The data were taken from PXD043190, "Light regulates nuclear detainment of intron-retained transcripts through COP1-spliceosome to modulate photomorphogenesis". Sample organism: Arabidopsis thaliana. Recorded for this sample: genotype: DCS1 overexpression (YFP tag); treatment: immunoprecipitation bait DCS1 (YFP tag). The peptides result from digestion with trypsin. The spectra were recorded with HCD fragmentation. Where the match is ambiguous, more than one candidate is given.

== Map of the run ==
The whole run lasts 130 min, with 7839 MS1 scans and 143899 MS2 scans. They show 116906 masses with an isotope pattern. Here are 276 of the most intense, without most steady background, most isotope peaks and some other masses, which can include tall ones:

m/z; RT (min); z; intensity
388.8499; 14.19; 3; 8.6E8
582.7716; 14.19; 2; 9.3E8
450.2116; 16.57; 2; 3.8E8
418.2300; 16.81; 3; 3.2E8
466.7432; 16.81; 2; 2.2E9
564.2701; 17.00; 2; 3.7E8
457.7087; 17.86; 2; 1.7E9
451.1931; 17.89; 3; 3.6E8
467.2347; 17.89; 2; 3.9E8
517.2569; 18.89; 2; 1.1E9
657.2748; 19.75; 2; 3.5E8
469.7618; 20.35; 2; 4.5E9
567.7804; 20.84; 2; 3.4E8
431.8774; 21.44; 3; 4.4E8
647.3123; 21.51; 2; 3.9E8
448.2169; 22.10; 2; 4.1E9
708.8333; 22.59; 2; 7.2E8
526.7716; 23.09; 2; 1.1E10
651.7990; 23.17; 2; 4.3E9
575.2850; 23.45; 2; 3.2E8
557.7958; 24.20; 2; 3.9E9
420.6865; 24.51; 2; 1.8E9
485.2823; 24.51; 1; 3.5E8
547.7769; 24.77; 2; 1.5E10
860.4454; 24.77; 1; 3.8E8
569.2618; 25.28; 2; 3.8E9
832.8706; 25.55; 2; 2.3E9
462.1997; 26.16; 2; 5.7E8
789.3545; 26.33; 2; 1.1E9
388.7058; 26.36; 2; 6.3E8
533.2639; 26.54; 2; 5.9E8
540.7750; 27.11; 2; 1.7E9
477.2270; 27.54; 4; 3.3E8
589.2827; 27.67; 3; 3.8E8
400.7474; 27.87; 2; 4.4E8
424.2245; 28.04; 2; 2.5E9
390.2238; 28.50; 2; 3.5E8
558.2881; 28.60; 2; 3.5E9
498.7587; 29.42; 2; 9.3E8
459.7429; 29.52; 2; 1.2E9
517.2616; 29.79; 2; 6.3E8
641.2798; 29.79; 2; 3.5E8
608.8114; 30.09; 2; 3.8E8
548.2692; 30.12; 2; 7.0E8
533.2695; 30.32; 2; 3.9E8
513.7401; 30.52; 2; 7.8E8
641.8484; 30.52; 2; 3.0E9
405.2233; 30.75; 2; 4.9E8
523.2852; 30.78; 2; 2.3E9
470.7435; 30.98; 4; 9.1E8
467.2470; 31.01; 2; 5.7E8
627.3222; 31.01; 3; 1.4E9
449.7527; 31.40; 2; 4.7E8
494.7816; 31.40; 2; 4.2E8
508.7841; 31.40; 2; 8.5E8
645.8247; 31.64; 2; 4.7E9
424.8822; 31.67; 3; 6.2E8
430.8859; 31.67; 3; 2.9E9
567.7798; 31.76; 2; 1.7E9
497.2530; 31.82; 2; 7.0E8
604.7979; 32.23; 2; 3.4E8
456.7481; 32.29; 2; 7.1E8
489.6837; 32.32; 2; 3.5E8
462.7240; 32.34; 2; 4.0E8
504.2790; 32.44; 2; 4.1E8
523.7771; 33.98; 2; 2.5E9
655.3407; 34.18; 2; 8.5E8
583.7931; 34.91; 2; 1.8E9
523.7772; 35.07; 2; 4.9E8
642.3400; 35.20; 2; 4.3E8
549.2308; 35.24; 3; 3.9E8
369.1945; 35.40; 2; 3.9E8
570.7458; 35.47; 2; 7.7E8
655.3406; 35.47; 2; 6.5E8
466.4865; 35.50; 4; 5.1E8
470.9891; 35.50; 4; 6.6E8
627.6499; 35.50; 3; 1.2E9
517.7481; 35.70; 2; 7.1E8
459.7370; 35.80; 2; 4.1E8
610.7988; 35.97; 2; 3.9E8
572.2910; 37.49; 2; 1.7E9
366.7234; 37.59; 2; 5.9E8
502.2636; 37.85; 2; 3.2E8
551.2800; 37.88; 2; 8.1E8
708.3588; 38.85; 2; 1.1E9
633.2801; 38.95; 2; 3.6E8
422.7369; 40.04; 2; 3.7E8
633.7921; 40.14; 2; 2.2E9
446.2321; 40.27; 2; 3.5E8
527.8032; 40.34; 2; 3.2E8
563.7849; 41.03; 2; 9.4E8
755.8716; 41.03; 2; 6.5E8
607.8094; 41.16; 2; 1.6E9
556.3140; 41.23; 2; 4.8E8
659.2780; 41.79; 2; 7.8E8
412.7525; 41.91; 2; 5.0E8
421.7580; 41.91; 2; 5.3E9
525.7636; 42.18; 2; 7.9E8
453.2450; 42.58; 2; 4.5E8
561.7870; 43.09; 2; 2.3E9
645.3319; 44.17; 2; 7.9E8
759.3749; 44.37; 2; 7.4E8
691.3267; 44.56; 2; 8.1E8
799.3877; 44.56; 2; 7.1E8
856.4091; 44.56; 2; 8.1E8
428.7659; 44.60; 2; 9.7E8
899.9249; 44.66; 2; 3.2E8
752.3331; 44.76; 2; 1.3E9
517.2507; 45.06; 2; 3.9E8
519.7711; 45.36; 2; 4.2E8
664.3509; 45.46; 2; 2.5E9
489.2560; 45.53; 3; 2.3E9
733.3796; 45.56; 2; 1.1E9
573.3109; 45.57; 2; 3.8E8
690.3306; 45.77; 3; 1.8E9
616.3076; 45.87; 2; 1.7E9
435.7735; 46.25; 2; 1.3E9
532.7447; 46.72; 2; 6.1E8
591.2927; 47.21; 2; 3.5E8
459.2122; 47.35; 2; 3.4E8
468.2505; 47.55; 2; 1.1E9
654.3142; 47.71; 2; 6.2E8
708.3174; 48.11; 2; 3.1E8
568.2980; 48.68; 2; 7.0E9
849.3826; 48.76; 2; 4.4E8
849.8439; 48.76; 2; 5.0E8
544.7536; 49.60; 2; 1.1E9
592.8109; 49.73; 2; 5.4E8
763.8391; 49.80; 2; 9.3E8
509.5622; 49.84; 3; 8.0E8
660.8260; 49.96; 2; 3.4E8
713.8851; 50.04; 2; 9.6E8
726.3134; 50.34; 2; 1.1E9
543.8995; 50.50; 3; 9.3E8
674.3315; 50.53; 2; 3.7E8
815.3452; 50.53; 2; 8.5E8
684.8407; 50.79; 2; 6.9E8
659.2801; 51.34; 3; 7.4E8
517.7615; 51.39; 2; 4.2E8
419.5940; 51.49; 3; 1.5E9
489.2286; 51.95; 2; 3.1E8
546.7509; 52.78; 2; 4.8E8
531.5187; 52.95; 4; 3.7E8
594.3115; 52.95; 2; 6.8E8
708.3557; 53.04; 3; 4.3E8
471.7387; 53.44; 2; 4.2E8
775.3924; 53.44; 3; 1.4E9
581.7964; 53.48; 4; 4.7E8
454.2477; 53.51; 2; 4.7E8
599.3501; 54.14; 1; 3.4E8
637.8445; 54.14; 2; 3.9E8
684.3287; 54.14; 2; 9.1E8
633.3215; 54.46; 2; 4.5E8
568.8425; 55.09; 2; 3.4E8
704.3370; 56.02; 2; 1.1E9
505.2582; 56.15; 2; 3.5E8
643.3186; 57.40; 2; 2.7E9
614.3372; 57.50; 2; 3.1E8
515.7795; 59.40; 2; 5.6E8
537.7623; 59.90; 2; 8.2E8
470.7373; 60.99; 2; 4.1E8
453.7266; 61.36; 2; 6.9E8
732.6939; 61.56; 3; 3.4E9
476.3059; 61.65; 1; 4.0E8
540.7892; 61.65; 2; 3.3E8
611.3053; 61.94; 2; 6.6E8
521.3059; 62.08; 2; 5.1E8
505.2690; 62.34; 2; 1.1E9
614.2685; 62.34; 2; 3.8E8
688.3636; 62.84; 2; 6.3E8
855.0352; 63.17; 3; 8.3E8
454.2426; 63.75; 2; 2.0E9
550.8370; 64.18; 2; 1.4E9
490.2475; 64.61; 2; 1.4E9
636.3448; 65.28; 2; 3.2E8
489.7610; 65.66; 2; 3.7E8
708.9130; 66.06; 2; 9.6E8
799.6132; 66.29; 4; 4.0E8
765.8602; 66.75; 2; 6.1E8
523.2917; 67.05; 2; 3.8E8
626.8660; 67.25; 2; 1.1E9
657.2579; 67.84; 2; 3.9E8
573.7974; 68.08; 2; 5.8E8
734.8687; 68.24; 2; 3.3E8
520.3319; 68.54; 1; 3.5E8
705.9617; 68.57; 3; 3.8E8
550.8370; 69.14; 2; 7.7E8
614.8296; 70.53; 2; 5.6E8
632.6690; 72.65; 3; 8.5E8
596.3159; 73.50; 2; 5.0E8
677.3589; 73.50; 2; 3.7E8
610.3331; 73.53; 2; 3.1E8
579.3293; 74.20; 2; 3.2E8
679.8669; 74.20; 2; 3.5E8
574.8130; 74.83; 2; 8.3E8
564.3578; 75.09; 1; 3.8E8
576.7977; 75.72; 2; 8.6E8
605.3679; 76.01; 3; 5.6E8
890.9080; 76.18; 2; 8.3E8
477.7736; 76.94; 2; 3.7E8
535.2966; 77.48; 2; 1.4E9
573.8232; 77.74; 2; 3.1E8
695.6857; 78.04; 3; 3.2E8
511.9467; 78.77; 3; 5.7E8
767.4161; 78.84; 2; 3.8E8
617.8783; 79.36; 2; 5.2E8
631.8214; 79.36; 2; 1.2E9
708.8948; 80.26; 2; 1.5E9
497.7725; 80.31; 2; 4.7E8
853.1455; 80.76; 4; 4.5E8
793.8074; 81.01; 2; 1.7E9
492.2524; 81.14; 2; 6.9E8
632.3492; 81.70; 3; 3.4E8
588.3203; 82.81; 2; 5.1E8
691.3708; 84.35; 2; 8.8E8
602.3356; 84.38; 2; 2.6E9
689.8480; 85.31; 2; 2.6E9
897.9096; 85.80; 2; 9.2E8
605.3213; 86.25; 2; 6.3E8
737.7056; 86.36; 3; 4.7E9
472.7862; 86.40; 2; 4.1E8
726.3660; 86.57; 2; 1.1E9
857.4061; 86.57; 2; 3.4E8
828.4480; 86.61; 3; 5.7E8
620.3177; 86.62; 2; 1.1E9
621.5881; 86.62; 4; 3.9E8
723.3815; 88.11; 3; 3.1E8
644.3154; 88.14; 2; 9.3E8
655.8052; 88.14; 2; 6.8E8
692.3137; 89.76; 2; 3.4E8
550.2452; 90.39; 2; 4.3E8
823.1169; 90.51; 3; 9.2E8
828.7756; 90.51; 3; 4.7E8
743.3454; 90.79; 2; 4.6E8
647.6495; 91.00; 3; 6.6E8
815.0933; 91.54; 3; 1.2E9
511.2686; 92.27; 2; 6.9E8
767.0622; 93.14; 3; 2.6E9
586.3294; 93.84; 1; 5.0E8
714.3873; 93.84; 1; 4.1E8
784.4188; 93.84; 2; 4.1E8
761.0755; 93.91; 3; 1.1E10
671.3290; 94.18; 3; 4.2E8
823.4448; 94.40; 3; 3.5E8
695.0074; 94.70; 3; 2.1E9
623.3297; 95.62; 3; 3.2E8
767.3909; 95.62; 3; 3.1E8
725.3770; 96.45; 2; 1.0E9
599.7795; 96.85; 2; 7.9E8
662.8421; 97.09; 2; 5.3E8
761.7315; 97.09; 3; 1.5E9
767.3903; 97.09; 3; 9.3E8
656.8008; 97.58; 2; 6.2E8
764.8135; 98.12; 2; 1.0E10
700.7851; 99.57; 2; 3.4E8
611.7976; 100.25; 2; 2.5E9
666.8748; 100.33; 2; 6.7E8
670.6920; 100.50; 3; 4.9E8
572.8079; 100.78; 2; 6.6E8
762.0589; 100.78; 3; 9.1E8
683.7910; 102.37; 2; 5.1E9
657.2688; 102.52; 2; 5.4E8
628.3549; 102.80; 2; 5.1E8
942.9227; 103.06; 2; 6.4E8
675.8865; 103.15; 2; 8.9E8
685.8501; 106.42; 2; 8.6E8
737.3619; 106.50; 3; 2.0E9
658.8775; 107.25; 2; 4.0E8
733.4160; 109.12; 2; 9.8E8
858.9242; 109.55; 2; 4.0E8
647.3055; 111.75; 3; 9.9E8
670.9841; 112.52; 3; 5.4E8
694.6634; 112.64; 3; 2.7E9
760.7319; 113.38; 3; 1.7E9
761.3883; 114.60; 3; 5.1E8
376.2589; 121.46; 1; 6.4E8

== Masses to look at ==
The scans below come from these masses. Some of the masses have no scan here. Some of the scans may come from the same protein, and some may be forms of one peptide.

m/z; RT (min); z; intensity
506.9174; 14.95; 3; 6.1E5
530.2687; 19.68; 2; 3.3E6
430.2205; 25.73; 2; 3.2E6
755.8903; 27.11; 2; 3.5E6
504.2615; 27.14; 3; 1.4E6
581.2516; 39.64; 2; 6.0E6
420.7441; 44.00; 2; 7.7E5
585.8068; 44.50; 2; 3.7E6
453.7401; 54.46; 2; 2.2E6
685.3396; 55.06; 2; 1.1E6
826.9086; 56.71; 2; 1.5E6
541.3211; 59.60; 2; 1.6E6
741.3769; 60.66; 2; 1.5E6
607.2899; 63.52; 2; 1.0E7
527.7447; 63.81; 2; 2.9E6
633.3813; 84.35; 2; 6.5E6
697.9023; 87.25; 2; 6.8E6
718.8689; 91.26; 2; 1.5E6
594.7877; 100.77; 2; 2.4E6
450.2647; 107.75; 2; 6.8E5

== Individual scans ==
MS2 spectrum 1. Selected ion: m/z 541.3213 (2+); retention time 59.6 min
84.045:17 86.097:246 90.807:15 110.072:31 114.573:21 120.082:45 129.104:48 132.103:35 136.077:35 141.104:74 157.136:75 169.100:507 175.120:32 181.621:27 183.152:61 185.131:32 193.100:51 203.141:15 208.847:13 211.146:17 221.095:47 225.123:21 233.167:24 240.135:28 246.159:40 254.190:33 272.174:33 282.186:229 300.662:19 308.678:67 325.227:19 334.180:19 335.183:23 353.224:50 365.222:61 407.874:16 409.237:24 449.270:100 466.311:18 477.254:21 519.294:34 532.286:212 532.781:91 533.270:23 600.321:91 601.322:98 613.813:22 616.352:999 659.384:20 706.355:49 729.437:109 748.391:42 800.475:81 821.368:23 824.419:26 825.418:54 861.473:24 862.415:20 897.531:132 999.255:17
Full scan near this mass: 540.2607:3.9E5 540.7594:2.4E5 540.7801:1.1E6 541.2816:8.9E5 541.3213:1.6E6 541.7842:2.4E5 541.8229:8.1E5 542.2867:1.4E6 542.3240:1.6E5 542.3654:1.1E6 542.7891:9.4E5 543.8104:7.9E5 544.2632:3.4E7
Best hit: LAPAIPSVSAR (confident)
Source protein: Dicarboxylate transporter 1, chloroplastic (DIT1, Q9LXV3)
Matched peaks:
y6	616.352
int. AP	169.100
L/I immonium	86.097
b3	282.186
y9	897.531
y7	729.437
y9++	449.270
y8	800.475
a2	157.136
int. AP-CO	141.104
y6++	308.678
int. IP-CO	183.152
y7++	365.222
b4	353.224
y2	246.159
y5	519.294
a3	254.190
y1	175.120
b2	185.131
a4	325.227
b5	466.311
int. IP	211.146

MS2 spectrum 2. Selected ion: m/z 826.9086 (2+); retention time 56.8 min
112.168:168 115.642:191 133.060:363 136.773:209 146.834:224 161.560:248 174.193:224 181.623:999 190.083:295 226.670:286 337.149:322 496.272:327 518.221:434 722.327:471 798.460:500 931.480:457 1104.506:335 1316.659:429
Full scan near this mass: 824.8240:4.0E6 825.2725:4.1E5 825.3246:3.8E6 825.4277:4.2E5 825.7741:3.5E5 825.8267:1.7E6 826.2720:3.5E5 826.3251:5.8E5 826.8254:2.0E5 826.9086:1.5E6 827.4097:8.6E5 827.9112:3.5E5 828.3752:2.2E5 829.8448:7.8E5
Best hit: TSSGSSSKPPSTIVFGN (fairly confident)
Source protein: Eukaryotic aspartyl protease family protein (F15G16.210, Q9M356)
Matched peaks:
b8	722.327
y9	931.480
b14	1316.659
y1	133.060
b12	1104.506
int. PPSTI	496.272
y3	337.149
y2	190.083

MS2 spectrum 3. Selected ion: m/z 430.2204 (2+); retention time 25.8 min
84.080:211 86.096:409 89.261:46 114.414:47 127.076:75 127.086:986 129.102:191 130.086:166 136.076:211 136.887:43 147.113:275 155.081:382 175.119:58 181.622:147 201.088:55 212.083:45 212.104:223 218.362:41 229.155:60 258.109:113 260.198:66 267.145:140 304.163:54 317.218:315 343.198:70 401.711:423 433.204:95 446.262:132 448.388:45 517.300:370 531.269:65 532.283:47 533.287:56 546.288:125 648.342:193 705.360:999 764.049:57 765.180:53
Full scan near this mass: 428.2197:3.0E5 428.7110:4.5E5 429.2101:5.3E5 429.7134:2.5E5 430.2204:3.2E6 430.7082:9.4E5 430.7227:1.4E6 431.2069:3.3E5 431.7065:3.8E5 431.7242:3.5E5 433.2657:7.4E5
Best hit: GPGMAEGLK (confident)
Source protein: 2-dehydro-3-deoxyphosphooctonate aldolase 1 (KDSA1, Q9AV97) (or a close relative)
Matched peaks:
y7	705.360
a2	127.086
y8++	401.711
L/I immonium	86.096
b2	155.081
y5	517.300
y3	317.218
y1	147.113
b3	212.104
K-NH3 immonium	84.080
y6	648.342
y1-H2O	129.102
y1-NH3	130.086
y4	446.262
int. AEG	258.109
y2	260.198
int. AE	201.088

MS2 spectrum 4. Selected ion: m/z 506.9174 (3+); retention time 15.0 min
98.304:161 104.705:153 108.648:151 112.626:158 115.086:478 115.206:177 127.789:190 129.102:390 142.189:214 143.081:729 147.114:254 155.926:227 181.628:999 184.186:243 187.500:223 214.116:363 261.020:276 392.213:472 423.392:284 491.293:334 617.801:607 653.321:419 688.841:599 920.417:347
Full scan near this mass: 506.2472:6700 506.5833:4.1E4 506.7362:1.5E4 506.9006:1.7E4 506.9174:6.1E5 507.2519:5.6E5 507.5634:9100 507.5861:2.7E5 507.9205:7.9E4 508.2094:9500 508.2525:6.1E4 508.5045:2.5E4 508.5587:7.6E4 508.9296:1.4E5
Best hit: AAAAADKEDGGAVSSAK (fairly confident)
Source protein: Translocase of chloroplast 159, chloroplastic (TOC159, O81283)
Matched peaks:
b2	143.081
y13++	617.801
y15++	688.841
a2	115.086
y4	392.213
y14++	653.321
y1-H2O	129.102
b3	214.116
y10	920.417
y1	147.114

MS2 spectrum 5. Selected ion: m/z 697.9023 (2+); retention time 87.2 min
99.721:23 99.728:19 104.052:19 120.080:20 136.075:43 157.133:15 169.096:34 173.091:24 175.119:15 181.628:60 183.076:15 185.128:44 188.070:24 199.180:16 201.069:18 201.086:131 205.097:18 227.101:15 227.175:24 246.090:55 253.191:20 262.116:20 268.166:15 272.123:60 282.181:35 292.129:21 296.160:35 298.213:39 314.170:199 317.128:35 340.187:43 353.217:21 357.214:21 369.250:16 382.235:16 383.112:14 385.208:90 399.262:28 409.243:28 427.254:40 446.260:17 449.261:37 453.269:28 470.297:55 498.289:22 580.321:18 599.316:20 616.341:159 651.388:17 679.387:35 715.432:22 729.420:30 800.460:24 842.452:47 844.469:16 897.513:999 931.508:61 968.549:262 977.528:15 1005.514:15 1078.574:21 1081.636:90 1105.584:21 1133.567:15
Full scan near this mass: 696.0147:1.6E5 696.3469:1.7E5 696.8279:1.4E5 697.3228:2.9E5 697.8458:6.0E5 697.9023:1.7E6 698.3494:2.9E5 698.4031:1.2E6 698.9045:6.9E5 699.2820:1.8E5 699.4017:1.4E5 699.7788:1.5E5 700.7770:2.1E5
Against scan 1, this peptide measures about 313.16 Da heavier. The peaks in common include that scan's y1, y6, y7, y8, y9 and y9++. Shifted by that mass: that scan's b2 to 498.289 (b5 here).
Best hit: EALLAPAIPSVSAR (confident)
Source protein: Dicarboxylate transporter 1, chloroplastic (DIT1, Q9LXV3)
Matched peaks:
y9	897.513
y10	968.549
b3	314.170
y6	616.341
b2	201.086
y11	1081.636
a5	470.297
int. AL	185.128
b4	427.254
int. ALL	298.213
y9++	449.261
int. LAP	282.181
b3-H2O	296.160
int. AP	169.096
y7	729.420
a4	399.262
b4-H2O	409.243
y8	800.460
a2	173.091
int. LL	227.175
b5	498.289
int. LAPA	353.217
y6-NH3	599.316
int. LL-CO	199.180
int. ALLA	369.250
y1	175.119
int. AL-CO	157.133
b2-H2O	183.076

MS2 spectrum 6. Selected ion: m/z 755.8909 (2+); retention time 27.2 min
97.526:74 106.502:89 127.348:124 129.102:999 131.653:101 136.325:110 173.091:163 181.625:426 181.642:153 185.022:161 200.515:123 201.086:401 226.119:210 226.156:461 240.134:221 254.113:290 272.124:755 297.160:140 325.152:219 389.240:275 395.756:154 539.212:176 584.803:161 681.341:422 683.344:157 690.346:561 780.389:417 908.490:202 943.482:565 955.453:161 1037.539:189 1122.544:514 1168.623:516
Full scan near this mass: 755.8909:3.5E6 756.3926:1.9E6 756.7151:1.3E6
Best hit: EAAAPKPAEEQKEI (fairly confident)
Source protein: 14-3-3-like protein GF14 phi (GRF4, P46077)
Matched peaks:
b3	272.124
y8	943.482
b13++	690.346
y10	1168.623
b11	1122.544
int. PK	226.156
b13-H2O++	681.341
b2	201.086
b3-H2O	254.113
y3	389.240
int. AAP	240.134
b4-H2O	325.152
a2	173.091

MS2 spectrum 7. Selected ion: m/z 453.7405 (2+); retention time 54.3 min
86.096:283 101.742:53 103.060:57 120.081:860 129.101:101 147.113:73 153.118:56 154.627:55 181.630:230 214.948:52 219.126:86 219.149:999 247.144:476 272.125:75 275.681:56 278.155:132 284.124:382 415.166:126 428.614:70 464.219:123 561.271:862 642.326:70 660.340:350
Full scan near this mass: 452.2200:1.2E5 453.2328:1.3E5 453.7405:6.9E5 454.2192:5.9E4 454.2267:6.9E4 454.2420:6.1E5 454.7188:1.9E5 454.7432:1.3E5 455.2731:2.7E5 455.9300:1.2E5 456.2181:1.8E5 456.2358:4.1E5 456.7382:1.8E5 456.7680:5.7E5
Best hit: FVVPGEMK (confident)
Source protein: 3-isopropylmalate dehydratase small subunit 3 (SSU3, Q9LYT7)
Matched peaks:
a2	219.149
y5	561.271
F immonium	120.081
b2	247.144
int. PGE	284.124
y6	660.340
y2	278.155
int. PGEM	415.166
y4	464.219
y1-H2O	129.101
y1	147.113
y6-H2O	642.326

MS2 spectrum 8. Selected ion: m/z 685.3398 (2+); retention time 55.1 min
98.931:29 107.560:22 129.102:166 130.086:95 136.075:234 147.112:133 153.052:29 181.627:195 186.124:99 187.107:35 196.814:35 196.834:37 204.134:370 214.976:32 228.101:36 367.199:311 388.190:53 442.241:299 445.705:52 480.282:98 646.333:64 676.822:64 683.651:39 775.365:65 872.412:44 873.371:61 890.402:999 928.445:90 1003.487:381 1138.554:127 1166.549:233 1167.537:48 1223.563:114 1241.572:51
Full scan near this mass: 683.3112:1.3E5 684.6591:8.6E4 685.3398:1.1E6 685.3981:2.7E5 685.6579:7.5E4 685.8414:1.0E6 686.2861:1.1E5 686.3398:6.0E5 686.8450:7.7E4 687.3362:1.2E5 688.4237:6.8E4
Best hit: RVADGFEDIYGK (confident)
Source protein: DUF6737 domain-containing protein (C24_LOCUS16941, A0A5S9XPA5)
Matched peaks:
b8	890.402
b9	1003.487
y2	204.134
y3	367.199
b4	442.241
Y immonium	136.075
b10	1166.549
y1-H2O	129.102
y1	147.112
a10	1138.554
b11	1223.563
y2-H2O	186.124
y4	480.282
y1-NH3	130.086
y8	928.445
b7	775.365
b6	646.333
precursor-NH3++	676.822
b8-NH3	873.371
b7++	388.190
b8++	445.705
y2-NH3	187.107

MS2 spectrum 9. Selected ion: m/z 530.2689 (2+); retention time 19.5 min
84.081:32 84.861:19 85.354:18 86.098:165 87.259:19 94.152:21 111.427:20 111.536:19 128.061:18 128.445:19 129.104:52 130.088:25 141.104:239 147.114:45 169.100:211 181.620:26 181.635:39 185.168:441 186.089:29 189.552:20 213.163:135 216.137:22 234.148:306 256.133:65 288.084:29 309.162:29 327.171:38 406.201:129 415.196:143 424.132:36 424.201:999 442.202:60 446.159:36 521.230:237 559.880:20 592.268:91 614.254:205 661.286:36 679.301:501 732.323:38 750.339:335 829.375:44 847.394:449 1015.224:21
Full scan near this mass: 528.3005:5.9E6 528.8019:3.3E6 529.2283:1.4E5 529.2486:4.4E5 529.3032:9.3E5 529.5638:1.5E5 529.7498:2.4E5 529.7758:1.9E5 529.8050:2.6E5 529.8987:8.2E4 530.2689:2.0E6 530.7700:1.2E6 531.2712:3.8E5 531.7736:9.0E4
Best hit: LVPASAN(deam)GDSK (confident)
Source protein: 14-3-3-like protein GF14 phi (GRF4, P46077)
Matched peaks:
y9++	424.201
y7	679.301
y9	847.394
a2	185.168
y8	750.339
y2	234.148
int. PA-CO	141.104
y5	521.230
int. PA	169.100
L/I immonium	86.098
y9-H2O++	415.196
b2	213.163
y4	406.201
y6	592.268
int. PAS	256.133
int. PASAN(deam)	442.202
y1-H2O	129.104
y1	147.114
y9-H2O	829.375
int. PASA	327.171
y8-H2O	732.323
y7-H2O	661.286
K-NH3 immonium	84.081
y1-NH3	130.088
y2-H2O	216.137

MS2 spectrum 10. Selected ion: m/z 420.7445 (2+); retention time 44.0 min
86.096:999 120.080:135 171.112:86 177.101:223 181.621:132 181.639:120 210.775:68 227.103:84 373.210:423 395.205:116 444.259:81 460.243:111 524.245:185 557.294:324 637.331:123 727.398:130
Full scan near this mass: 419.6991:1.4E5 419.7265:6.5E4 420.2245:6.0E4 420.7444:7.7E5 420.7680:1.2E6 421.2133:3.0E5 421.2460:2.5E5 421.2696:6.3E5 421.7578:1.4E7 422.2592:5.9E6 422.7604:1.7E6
Best hit: LGLPSPEK (fairly confident)
Source protein: hypothetical protein (AT9943_LOCUS15482, A0A7G2EWY0)
Matched peaks:
L/I immonium	86.096
y3	373.210
y5	557.294
y7	727.398
y4	460.243
b2	171.112
int. PE	227.103

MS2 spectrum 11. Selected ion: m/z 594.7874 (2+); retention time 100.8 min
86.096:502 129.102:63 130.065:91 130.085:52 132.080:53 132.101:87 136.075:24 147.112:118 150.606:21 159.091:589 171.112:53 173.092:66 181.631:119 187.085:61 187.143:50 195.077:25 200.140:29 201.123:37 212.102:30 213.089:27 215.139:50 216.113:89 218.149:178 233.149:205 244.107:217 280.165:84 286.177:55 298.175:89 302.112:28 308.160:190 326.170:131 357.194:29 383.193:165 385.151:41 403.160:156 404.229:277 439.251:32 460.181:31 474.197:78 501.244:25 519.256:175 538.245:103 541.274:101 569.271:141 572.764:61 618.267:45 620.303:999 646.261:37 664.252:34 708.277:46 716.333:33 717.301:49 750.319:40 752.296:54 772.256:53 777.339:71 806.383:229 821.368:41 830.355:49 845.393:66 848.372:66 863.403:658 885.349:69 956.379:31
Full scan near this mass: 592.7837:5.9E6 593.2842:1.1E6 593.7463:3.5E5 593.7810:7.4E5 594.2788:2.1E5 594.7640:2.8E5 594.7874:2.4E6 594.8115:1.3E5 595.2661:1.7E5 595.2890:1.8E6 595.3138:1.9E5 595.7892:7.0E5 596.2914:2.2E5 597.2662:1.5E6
Best hit: (pyro)-QTIGWTDWAK (confident)
Source protein: Dicarboxylate transporter 1, chloroplastic (DIT1, Q9LXV3)
Matched peaks:
y5	620.303
y7	863.403
W immonium	159.091
L/I immonium	86.096
y3	404.229
y6	806.383
int. GW	244.107
b3-H2O	308.160
y2	218.149
y4	519.256
b4	383.193
int. WTD	403.160
b5	569.271
b3	326.170
y1	147.112
a5	541.274
int. GW-CO	216.113
a3	298.175
int. TDWA	474.197
y7-H2O	845.393
y1-H2O	129.102
int. IG	171.112
y1-NH3	130.085
int. TI-CO	187.143
int. TI	215.139
int. WTD-H2O	385.151
y2-NH3	201.123
int. GWTD	460.181
y2-H2O	200.140
int. IGW	357.194
int. DW	302.112
b2	213.089
b2-H2O	195.077
y4-H2O	501.244

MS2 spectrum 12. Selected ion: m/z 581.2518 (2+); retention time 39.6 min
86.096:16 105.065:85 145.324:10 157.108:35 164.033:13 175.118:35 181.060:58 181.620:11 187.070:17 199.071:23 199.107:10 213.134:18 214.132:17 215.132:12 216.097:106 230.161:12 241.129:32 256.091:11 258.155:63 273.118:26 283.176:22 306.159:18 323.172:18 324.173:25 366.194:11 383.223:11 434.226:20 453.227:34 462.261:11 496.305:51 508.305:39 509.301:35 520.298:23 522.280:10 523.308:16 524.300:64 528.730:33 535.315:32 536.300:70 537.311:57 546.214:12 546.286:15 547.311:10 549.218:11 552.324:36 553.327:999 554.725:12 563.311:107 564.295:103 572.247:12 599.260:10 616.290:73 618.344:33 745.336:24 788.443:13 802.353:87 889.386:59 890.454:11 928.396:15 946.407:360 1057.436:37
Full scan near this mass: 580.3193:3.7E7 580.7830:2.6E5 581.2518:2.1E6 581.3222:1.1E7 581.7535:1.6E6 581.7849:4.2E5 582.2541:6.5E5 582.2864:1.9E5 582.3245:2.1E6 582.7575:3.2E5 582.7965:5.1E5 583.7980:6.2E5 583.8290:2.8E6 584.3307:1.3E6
Best hit: SQGSGEYFMR (confident)
Source protein: Eukaryotic aspartyl protease family protein (F15G16.210, Q9M356)
Matched peaks:
y8	946.407
b2	216.097
y6	802.353
y4	616.290
y7	889.386
y9-NH3	1057.436
y1-H2O	157.108
y1	175.118
y3	453.227
y9-H2O++	528.730
b3	273.118
y5	745.336
b2-NH3	199.071
y2	306.159
y8-H2O	928.396
precursor-H2O++	572.247
b6	546.214
b3-NH3	256.091
y4-NH3	599.260

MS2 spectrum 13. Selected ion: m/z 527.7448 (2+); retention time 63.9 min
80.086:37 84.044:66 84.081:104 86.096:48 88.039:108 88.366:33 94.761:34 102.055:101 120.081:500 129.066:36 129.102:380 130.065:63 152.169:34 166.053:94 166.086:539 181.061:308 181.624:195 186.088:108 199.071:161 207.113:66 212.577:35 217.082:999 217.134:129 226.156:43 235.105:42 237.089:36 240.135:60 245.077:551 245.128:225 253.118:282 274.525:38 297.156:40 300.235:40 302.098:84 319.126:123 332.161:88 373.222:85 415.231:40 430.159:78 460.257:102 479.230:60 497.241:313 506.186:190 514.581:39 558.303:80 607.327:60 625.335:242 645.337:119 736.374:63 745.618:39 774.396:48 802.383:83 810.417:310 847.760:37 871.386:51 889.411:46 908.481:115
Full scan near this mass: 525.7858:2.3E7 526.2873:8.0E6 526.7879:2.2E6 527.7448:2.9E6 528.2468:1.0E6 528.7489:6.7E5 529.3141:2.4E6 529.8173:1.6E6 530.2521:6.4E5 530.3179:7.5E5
Best hit: DEGQKPFSF (confident)
Source protein: Peptidyl-prolyl cis-trans isomerase FKBP12 (FKBP12, Q8LGG0)
Matched peaks:
a2	217.082
b2	245.077
y1	166.086
F immonium	120.081
y4	497.241
y7	810.417
y2	253.118
y5	625.335
int. PF	245.128
int. PF-CO	217.134
a1	88.039
int. GQ	186.088
K-NH3 immonium	84.081
int. KPFS	460.257
E immonium	102.055
int. PFS	332.161
int. KPF	373.222
b3	302.098
b7	802.383
b4	430.159
E-H2O immonium	84.044
y6-NH3	736.374
y4-H2O	479.230
y5-H2O	607.327
b8-H2O	871.386
b8	889.411
int. KP	226.156
y2-H2O	235.105

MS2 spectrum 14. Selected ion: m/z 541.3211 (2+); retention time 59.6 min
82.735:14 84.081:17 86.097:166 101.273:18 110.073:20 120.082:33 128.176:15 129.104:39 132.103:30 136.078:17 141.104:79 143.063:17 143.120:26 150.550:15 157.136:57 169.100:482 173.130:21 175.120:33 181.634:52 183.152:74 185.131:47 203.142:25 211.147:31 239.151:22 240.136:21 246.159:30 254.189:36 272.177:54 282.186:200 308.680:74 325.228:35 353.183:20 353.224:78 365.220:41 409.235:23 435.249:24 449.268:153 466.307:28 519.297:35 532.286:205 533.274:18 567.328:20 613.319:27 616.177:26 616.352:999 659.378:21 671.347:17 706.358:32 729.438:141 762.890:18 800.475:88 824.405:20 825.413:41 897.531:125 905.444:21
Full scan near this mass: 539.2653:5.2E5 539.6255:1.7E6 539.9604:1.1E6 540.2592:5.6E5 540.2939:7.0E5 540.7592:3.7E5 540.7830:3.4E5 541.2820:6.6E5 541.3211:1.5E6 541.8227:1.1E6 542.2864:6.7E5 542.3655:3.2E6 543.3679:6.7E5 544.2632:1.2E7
The same precursor as scan 1 and at about the same time. The peaks in common include that scan's y5, y6, y6++, y7, y7++, y8, y9 and y9++.
Best hit: LAPAIPSVSAR (confident)
Source protein: Dicarboxylate transporter 1, chloroplastic (DIT1, Q9LXV3)
Matched peaks:
y6	616.352
int. AP	169.100
b3	282.186
L/I immonium	86.097
y9++	449.268
y7	729.438
y9	897.531
y8	800.475
int. AP-CO	141.104
b4	353.224
y6++	308.680
int. IP-CO	183.152
a2	157.136
b2	185.131
y7++	365.220
a3	254.189
y5	519.297
a4	325.228
y1	175.120
int. IP	211.147
y2	246.159
b5	466.307
int. APA	240.136

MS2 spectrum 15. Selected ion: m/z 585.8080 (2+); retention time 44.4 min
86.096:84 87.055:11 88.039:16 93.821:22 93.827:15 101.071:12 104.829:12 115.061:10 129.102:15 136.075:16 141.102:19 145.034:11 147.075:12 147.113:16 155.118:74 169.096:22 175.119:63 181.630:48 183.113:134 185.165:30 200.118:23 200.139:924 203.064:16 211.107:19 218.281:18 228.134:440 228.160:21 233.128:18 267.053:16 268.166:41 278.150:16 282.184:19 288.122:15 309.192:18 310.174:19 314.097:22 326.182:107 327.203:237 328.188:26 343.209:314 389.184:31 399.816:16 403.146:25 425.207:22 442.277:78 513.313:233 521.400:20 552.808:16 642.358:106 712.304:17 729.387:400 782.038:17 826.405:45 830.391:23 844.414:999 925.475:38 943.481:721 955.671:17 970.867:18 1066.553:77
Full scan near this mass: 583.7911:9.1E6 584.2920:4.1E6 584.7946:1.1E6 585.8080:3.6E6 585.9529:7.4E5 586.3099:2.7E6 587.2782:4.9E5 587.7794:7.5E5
Best hit: NLVDSEAVPAR (confident)
Source protein: hypothetical protein (AT9943_LOCUS15482, A0A7G2EWY0)
Matched peaks:
y8	844.414
a2	200.139
y9	943.481
b2	228.134
y7	729.387
y3	343.209
b3	327.203
y5	513.313
y3-NH3	326.182
y6	642.358
L/I immonium	86.096
y4	442.277
y1	175.119
y8-H2O	826.405
int. AVP	268.166
int. LVD	328.188
int. DSEA	403.146
int. PA	169.096
b4-NH3	425.207
int. PA-CO	141.102
b2-NH3	211.107
b3-NH3	310.174
b3-H2O	309.192
int. DS	203.064
D immonium	88.039
a1	87.055

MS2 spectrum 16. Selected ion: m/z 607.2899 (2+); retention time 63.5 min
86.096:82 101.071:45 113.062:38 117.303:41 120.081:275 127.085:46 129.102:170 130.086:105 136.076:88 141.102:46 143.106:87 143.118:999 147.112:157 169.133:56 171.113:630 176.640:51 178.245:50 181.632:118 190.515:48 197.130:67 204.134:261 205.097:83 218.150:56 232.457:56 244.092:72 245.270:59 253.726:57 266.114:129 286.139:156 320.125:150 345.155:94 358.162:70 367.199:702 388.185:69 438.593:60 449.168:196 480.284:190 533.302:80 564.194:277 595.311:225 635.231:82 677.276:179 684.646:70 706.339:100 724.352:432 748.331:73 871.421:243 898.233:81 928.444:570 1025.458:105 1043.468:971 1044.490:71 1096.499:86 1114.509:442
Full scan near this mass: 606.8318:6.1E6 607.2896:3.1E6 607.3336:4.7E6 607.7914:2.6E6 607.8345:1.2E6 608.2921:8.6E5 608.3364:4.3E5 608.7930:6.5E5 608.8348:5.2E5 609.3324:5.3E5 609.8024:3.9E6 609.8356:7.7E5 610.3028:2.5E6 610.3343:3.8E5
Against scan 8, this peptide measures about 156.10 Da lighter. Recurring here: that scan's y1, y2, y3, y4 and y8. Moved by the same mass: scan 8's b4 to 286.139 (b3 here).
Best hit: VADGFEDIYGK (confident)
Source protein: DUF6737 domain-containing protein (C24_LOCUS16941, A0A5S9XPA5)
Matched peaks:
a2	143.118
y9	1043.468
y3	367.199
b2	171.113
y8	928.444
y10	1114.509
y6	724.352
F immonium	120.081
y2	204.134
y7	871.421
y5	595.311
int. DGFE	449.168
y4	480.284
y1-H2O	129.102
y1	147.112
b3	286.139
int. DGF	320.125
y9-H2O	1025.458
y1-NH3	130.086
y6-H2O	706.339
Y immonium	136.076
y10-H2O	1096.499
int. GF	205.097
L/I immonium	86.096
int. ADG	244.092
int. EDI	358.162

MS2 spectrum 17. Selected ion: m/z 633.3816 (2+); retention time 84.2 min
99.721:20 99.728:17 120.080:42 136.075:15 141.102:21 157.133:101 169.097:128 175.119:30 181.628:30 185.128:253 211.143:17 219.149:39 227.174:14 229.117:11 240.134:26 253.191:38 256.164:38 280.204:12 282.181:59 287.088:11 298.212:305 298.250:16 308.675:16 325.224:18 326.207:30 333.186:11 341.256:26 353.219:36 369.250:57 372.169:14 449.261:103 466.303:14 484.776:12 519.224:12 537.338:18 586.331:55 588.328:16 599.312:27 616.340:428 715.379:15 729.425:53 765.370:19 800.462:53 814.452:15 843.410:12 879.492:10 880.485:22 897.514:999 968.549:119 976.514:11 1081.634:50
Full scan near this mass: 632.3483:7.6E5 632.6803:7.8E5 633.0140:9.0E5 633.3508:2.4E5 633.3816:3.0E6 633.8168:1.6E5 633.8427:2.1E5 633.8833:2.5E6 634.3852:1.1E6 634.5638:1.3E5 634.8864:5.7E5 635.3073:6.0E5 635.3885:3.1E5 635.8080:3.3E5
Compared with scan 5, the neutral mass is about 129.04 Da lighter. Shared peaks include that scan's y1, y6, y7, y8, y9, y9++, y10 and y11. Moved by the same mass: that scan's b3 to 185.128 (b2 here), b4 to 298.212 (b3 here), b5 to 369.250 (b4 here).
Best hit: ALLAPAIPSVSAR (confident)
Source protein: Dicarboxylate transporter 1, chloroplastic (DIT1, Q9LXV3)
Matched peaks:
y9	897.514
y6	616.340
b3	298.212
b2	185.128
int. AP	169.097
y10	968.549
y9++	449.261
a2	157.133
int. LAP	282.181
b4	369.250
y7	729.425
y8	800.462
y11	1081.634
int. LAPA	353.219
y1	175.119
y6-NH3	599.312
a4	341.256
int. APA	240.134
y9-NH3	880.485
int. AP-CO	141.102
b6	537.338
int. IP	211.143
y6++	308.675
int. LL	227.174
b5	466.303
b3-H2O	280.204
y10++	484.776
y3	333.186

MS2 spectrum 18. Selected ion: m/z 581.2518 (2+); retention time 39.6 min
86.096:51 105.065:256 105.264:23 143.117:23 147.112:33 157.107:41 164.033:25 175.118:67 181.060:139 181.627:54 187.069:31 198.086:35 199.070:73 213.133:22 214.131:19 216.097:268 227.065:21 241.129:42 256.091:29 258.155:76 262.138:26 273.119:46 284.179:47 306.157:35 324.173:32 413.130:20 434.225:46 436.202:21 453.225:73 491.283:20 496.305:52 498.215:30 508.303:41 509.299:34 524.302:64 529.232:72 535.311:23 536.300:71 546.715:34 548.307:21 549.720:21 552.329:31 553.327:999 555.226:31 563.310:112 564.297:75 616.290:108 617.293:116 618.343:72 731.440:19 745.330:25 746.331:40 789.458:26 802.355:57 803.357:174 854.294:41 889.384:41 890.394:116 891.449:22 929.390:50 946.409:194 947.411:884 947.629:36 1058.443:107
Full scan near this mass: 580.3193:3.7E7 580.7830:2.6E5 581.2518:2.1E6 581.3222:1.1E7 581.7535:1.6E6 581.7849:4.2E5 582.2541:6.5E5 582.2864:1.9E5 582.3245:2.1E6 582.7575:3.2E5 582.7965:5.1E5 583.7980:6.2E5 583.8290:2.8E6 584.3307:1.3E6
Same precursor as scan 12 and at about the same time. Recurring here: that scan's y1, y2, y3, y4, y5, y6, y7 and y8.
Best hit: SQGSGEYFMR (confident)
Source protein: Eukaryotic aspartyl protease family protein (F15G16.210, Q9M356)
Matched peaks:
b2	216.097
y8	946.409
y4	616.290
y3	453.225
b2-NH3	199.070
y1	175.118
y6	802.355
b3	273.119
y1-H2O	157.107
y7	889.384
y2	306.157
b2-H2O	198.086
b3-NH3	256.091
y5	745.330
y3-NH3	436.202

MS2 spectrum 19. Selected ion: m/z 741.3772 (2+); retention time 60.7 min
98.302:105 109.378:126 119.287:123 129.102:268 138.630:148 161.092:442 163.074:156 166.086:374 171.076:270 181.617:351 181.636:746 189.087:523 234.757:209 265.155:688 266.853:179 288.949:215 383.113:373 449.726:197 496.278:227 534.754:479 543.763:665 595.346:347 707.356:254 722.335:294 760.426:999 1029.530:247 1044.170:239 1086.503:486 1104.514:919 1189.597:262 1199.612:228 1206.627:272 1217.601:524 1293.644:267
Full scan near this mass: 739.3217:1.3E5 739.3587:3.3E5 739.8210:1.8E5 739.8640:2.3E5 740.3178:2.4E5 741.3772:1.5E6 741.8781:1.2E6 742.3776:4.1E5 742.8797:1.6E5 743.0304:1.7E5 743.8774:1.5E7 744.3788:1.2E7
Against scan 2, the neutral mass is about 171.06 Da lighter. Recurring here: scan 2's b8 and b12. Shifted by that mass: scan 2's y3 to 166.086 (y1 here), y9 to 760.426 (y7 here).
Best hit: TSSGSSSKPPSTIVF (fairly confident)
Source protein: Eukaryotic aspartyl protease family protein (F15G16.210, Q9M356)
Matched peaks:
y7	760.426
b12	1104.514
y2	265.155
b12-H2O++	543.763
b13	1217.601
b2	189.087
b12-H2O	1086.503
a2	161.092
y1	166.086
int. PPSTIV	595.346
b8	722.335
y12	1206.627
b2-H2O	171.076
int. PPSTI	496.278

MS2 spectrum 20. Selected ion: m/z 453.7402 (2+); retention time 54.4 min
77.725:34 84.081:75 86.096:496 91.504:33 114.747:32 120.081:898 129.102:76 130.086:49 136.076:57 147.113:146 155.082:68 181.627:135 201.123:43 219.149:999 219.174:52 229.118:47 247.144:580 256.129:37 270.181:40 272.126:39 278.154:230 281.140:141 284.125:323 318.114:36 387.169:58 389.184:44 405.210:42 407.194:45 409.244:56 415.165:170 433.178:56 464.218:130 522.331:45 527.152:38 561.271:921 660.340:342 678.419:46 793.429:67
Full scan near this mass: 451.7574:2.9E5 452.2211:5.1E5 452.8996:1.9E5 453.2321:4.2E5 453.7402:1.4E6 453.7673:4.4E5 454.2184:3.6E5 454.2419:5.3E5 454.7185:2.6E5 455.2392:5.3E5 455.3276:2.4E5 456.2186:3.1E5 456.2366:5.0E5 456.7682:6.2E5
Same precursor as scan 7 and at about the same time. Recurring here: that scan's b2, y1, y2, y4, y5 and y6.
Best hit: FVVPGEMK (confident)
Source protein: 3-isopropylmalate dehydratase small subunit 3 (SSU3, Q9LYT7)
Matched peaks:
a2	219.149
y5	561.271
F immonium	120.081
b2	247.144
y6	660.340
int. PGE	284.125
y2	278.154
int. PGEM	415.165
y1	147.113
y5++	281.140
y4	464.218
y1-H2O	129.102
K-NH3 immonium	84.081
int. PG	155.082
y1-NH3	130.086
y3	407.194
y3-H2O	389.184
int. GEM	318.114

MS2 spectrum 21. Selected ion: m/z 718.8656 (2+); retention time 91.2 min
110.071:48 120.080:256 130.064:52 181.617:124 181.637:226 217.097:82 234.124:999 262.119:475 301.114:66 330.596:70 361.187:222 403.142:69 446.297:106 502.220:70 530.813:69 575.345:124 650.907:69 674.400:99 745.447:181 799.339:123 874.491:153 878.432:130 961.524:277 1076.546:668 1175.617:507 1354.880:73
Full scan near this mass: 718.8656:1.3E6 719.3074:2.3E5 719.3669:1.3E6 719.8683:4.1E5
Best hit: NFVDSEAVESVLK (confident)
Source protein: hypothetical protein (AT9943_LOCUS15482, A0A7G2EWY0)
Matched peaks:
a2	234.124
y10	1076.546
y11	1175.617
b2	262.119
y9	961.524
F immonium	120.080
b3	361.187
y7	745.447
y8	874.491
y5	575.345
y4	446.297
y6	674.400

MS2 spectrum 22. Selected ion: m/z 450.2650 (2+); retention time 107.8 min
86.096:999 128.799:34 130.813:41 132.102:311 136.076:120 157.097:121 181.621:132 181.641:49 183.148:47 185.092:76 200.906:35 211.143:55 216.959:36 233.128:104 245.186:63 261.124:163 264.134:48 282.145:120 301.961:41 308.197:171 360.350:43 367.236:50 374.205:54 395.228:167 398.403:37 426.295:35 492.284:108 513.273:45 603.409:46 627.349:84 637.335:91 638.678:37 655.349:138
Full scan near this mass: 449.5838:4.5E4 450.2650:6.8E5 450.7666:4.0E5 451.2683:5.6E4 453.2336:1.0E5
Best hit: SPPLPYLL (confident)
Source protein: Translocase of chloroplast 159, chloroplastic (TOC159, O81283)
Matched peaks:
L/I immonium	86.096
y1	132.102
int. PPL	308.197
b4	395.228
int. PY	261.124
b6	655.349
a2	157.097
b3	282.145
Y immonium	136.076
b5	492.284
int. PY-CO	233.128
b6-H2O	637.335
a6	627.349
b2	185.092
y2	245.186
int. PL	211.143
int. LPY	374.205
a4	367.236
b3-H2O	264.134
int. PL-CO	183.148

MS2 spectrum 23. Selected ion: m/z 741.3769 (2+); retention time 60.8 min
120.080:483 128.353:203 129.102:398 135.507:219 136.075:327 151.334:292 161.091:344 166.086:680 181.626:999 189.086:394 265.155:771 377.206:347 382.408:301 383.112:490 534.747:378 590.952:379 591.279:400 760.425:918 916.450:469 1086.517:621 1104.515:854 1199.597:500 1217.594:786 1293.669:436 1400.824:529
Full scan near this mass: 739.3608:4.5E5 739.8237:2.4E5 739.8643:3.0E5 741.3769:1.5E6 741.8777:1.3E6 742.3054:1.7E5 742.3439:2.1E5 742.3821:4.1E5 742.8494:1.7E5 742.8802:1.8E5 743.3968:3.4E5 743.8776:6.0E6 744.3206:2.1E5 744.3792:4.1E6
Same precursor as scan 19 and at about the same time. Recurring here: scan 19's b2, b12, b13, y1, y2 and y7.
Best hit: TSSGSSSKPPSTIVF (fairly confident)
Source protein: Eukaryotic aspartyl protease family protein (F15G16.210, Q9M356)
Matched peaks:
y7	760.425
b12	1104.515
b13	1217.594
y2	265.155
y1	166.086
b12-H2O	1086.517
b13-H2O	1199.597
F immonium	120.080
b10	916.450
y13	1293.669
b2	189.086
a2	161.091

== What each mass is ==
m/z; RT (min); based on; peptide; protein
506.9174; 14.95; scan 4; AAAAADKEDGGAVSSAK; TOC159
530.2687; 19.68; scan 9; LVPASAN(deam)GDSK; GRF4
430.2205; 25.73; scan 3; GPGMAEGLK; KDSA1 (or a close relative)
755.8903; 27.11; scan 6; EAAAPKPAEEQKEI; GRF4
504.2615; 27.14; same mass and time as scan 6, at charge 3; EAAAPKPAEEQKEI; GRF4
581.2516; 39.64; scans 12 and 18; SQGSGEYFMR; F15G16.210
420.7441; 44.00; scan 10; LGLPSPEK; hypothetical protein (A0A7G2EWY0)
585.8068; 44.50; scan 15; NLVDSEAVPAR; hypothetical protein (A0A7G2EWY0)
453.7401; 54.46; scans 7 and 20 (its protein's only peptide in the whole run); FVVPGEMK; SSU3 (rests on one peptide)
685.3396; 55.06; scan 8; RVADGFEDIYGK; DUF6737 domain-containing protein (A0A5S9XPA5)
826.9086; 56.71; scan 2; TSSGSSSKPPSTIVFGN; F15G16.210
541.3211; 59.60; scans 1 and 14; LAPAIPSVSAR; DIT1
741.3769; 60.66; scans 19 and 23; TSSGSSSKPPSTIVF; F15G16.210
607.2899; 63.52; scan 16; VADGFEDIYGK; DUF6737 domain-containing protein (A0A5S9XPA5)
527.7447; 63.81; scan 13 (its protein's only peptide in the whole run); DEGQKPFSF; FKBP12 (rests on one peptide)
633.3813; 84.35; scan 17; ALLAPAIPSVSAR; DIT1
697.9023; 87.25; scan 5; EALLAPAIPSVSAR; DIT1
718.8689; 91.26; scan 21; NFVDSEAVESVLK; hypothetical protein (A0A7G2EWY0)
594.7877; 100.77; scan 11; (pyro)-QTIGWTDWAK; DIT1
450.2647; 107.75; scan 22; SPPLPYLL; TOC159

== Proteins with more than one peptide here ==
- Scans 1, 5, 11, 14 and 17: 4 peptides of Dicarboxylate transporter 1, chloroplastic (DIT1, Q9LXV3). These scans cover residues 215-228 and 295-304 of its 557 residues.
- Scans 2, 12, 18, 19 and 23: 3 peptides of Eukaryotic aspartyl protease family protein (F15G16.210, Q9M356). These scans cover residues 129-138 and 291-307 of its 483 residues.
- Scans 4 and 22: 2 peptides of Translocase of chloroplast 159, chloroplastic (TOC159, O81283). These scans cover residues 33-49 and 1095-1102 of its 1503 residues.
- Scans 6 and 9: 2 peptides of 14-3-3-like protein GF14 phi (GRF4, P46077). These scans cover residues 117-127 and 254-267 of its 267 residues.
- Scans 8 and 16: 2 peptides of DUF6737 domain-containing protein (C24_LOCUS16941, A0A5S9XPA5). These scans cover residues 150-161 of its 165 residues.
- Scans 10, 15 and 21: 3 peptides of hypothetical protein (AT9943_LOCUS15482, A0A7G2EWY0). These scans cover residues 267-290 and 390-397 of its 875 residues.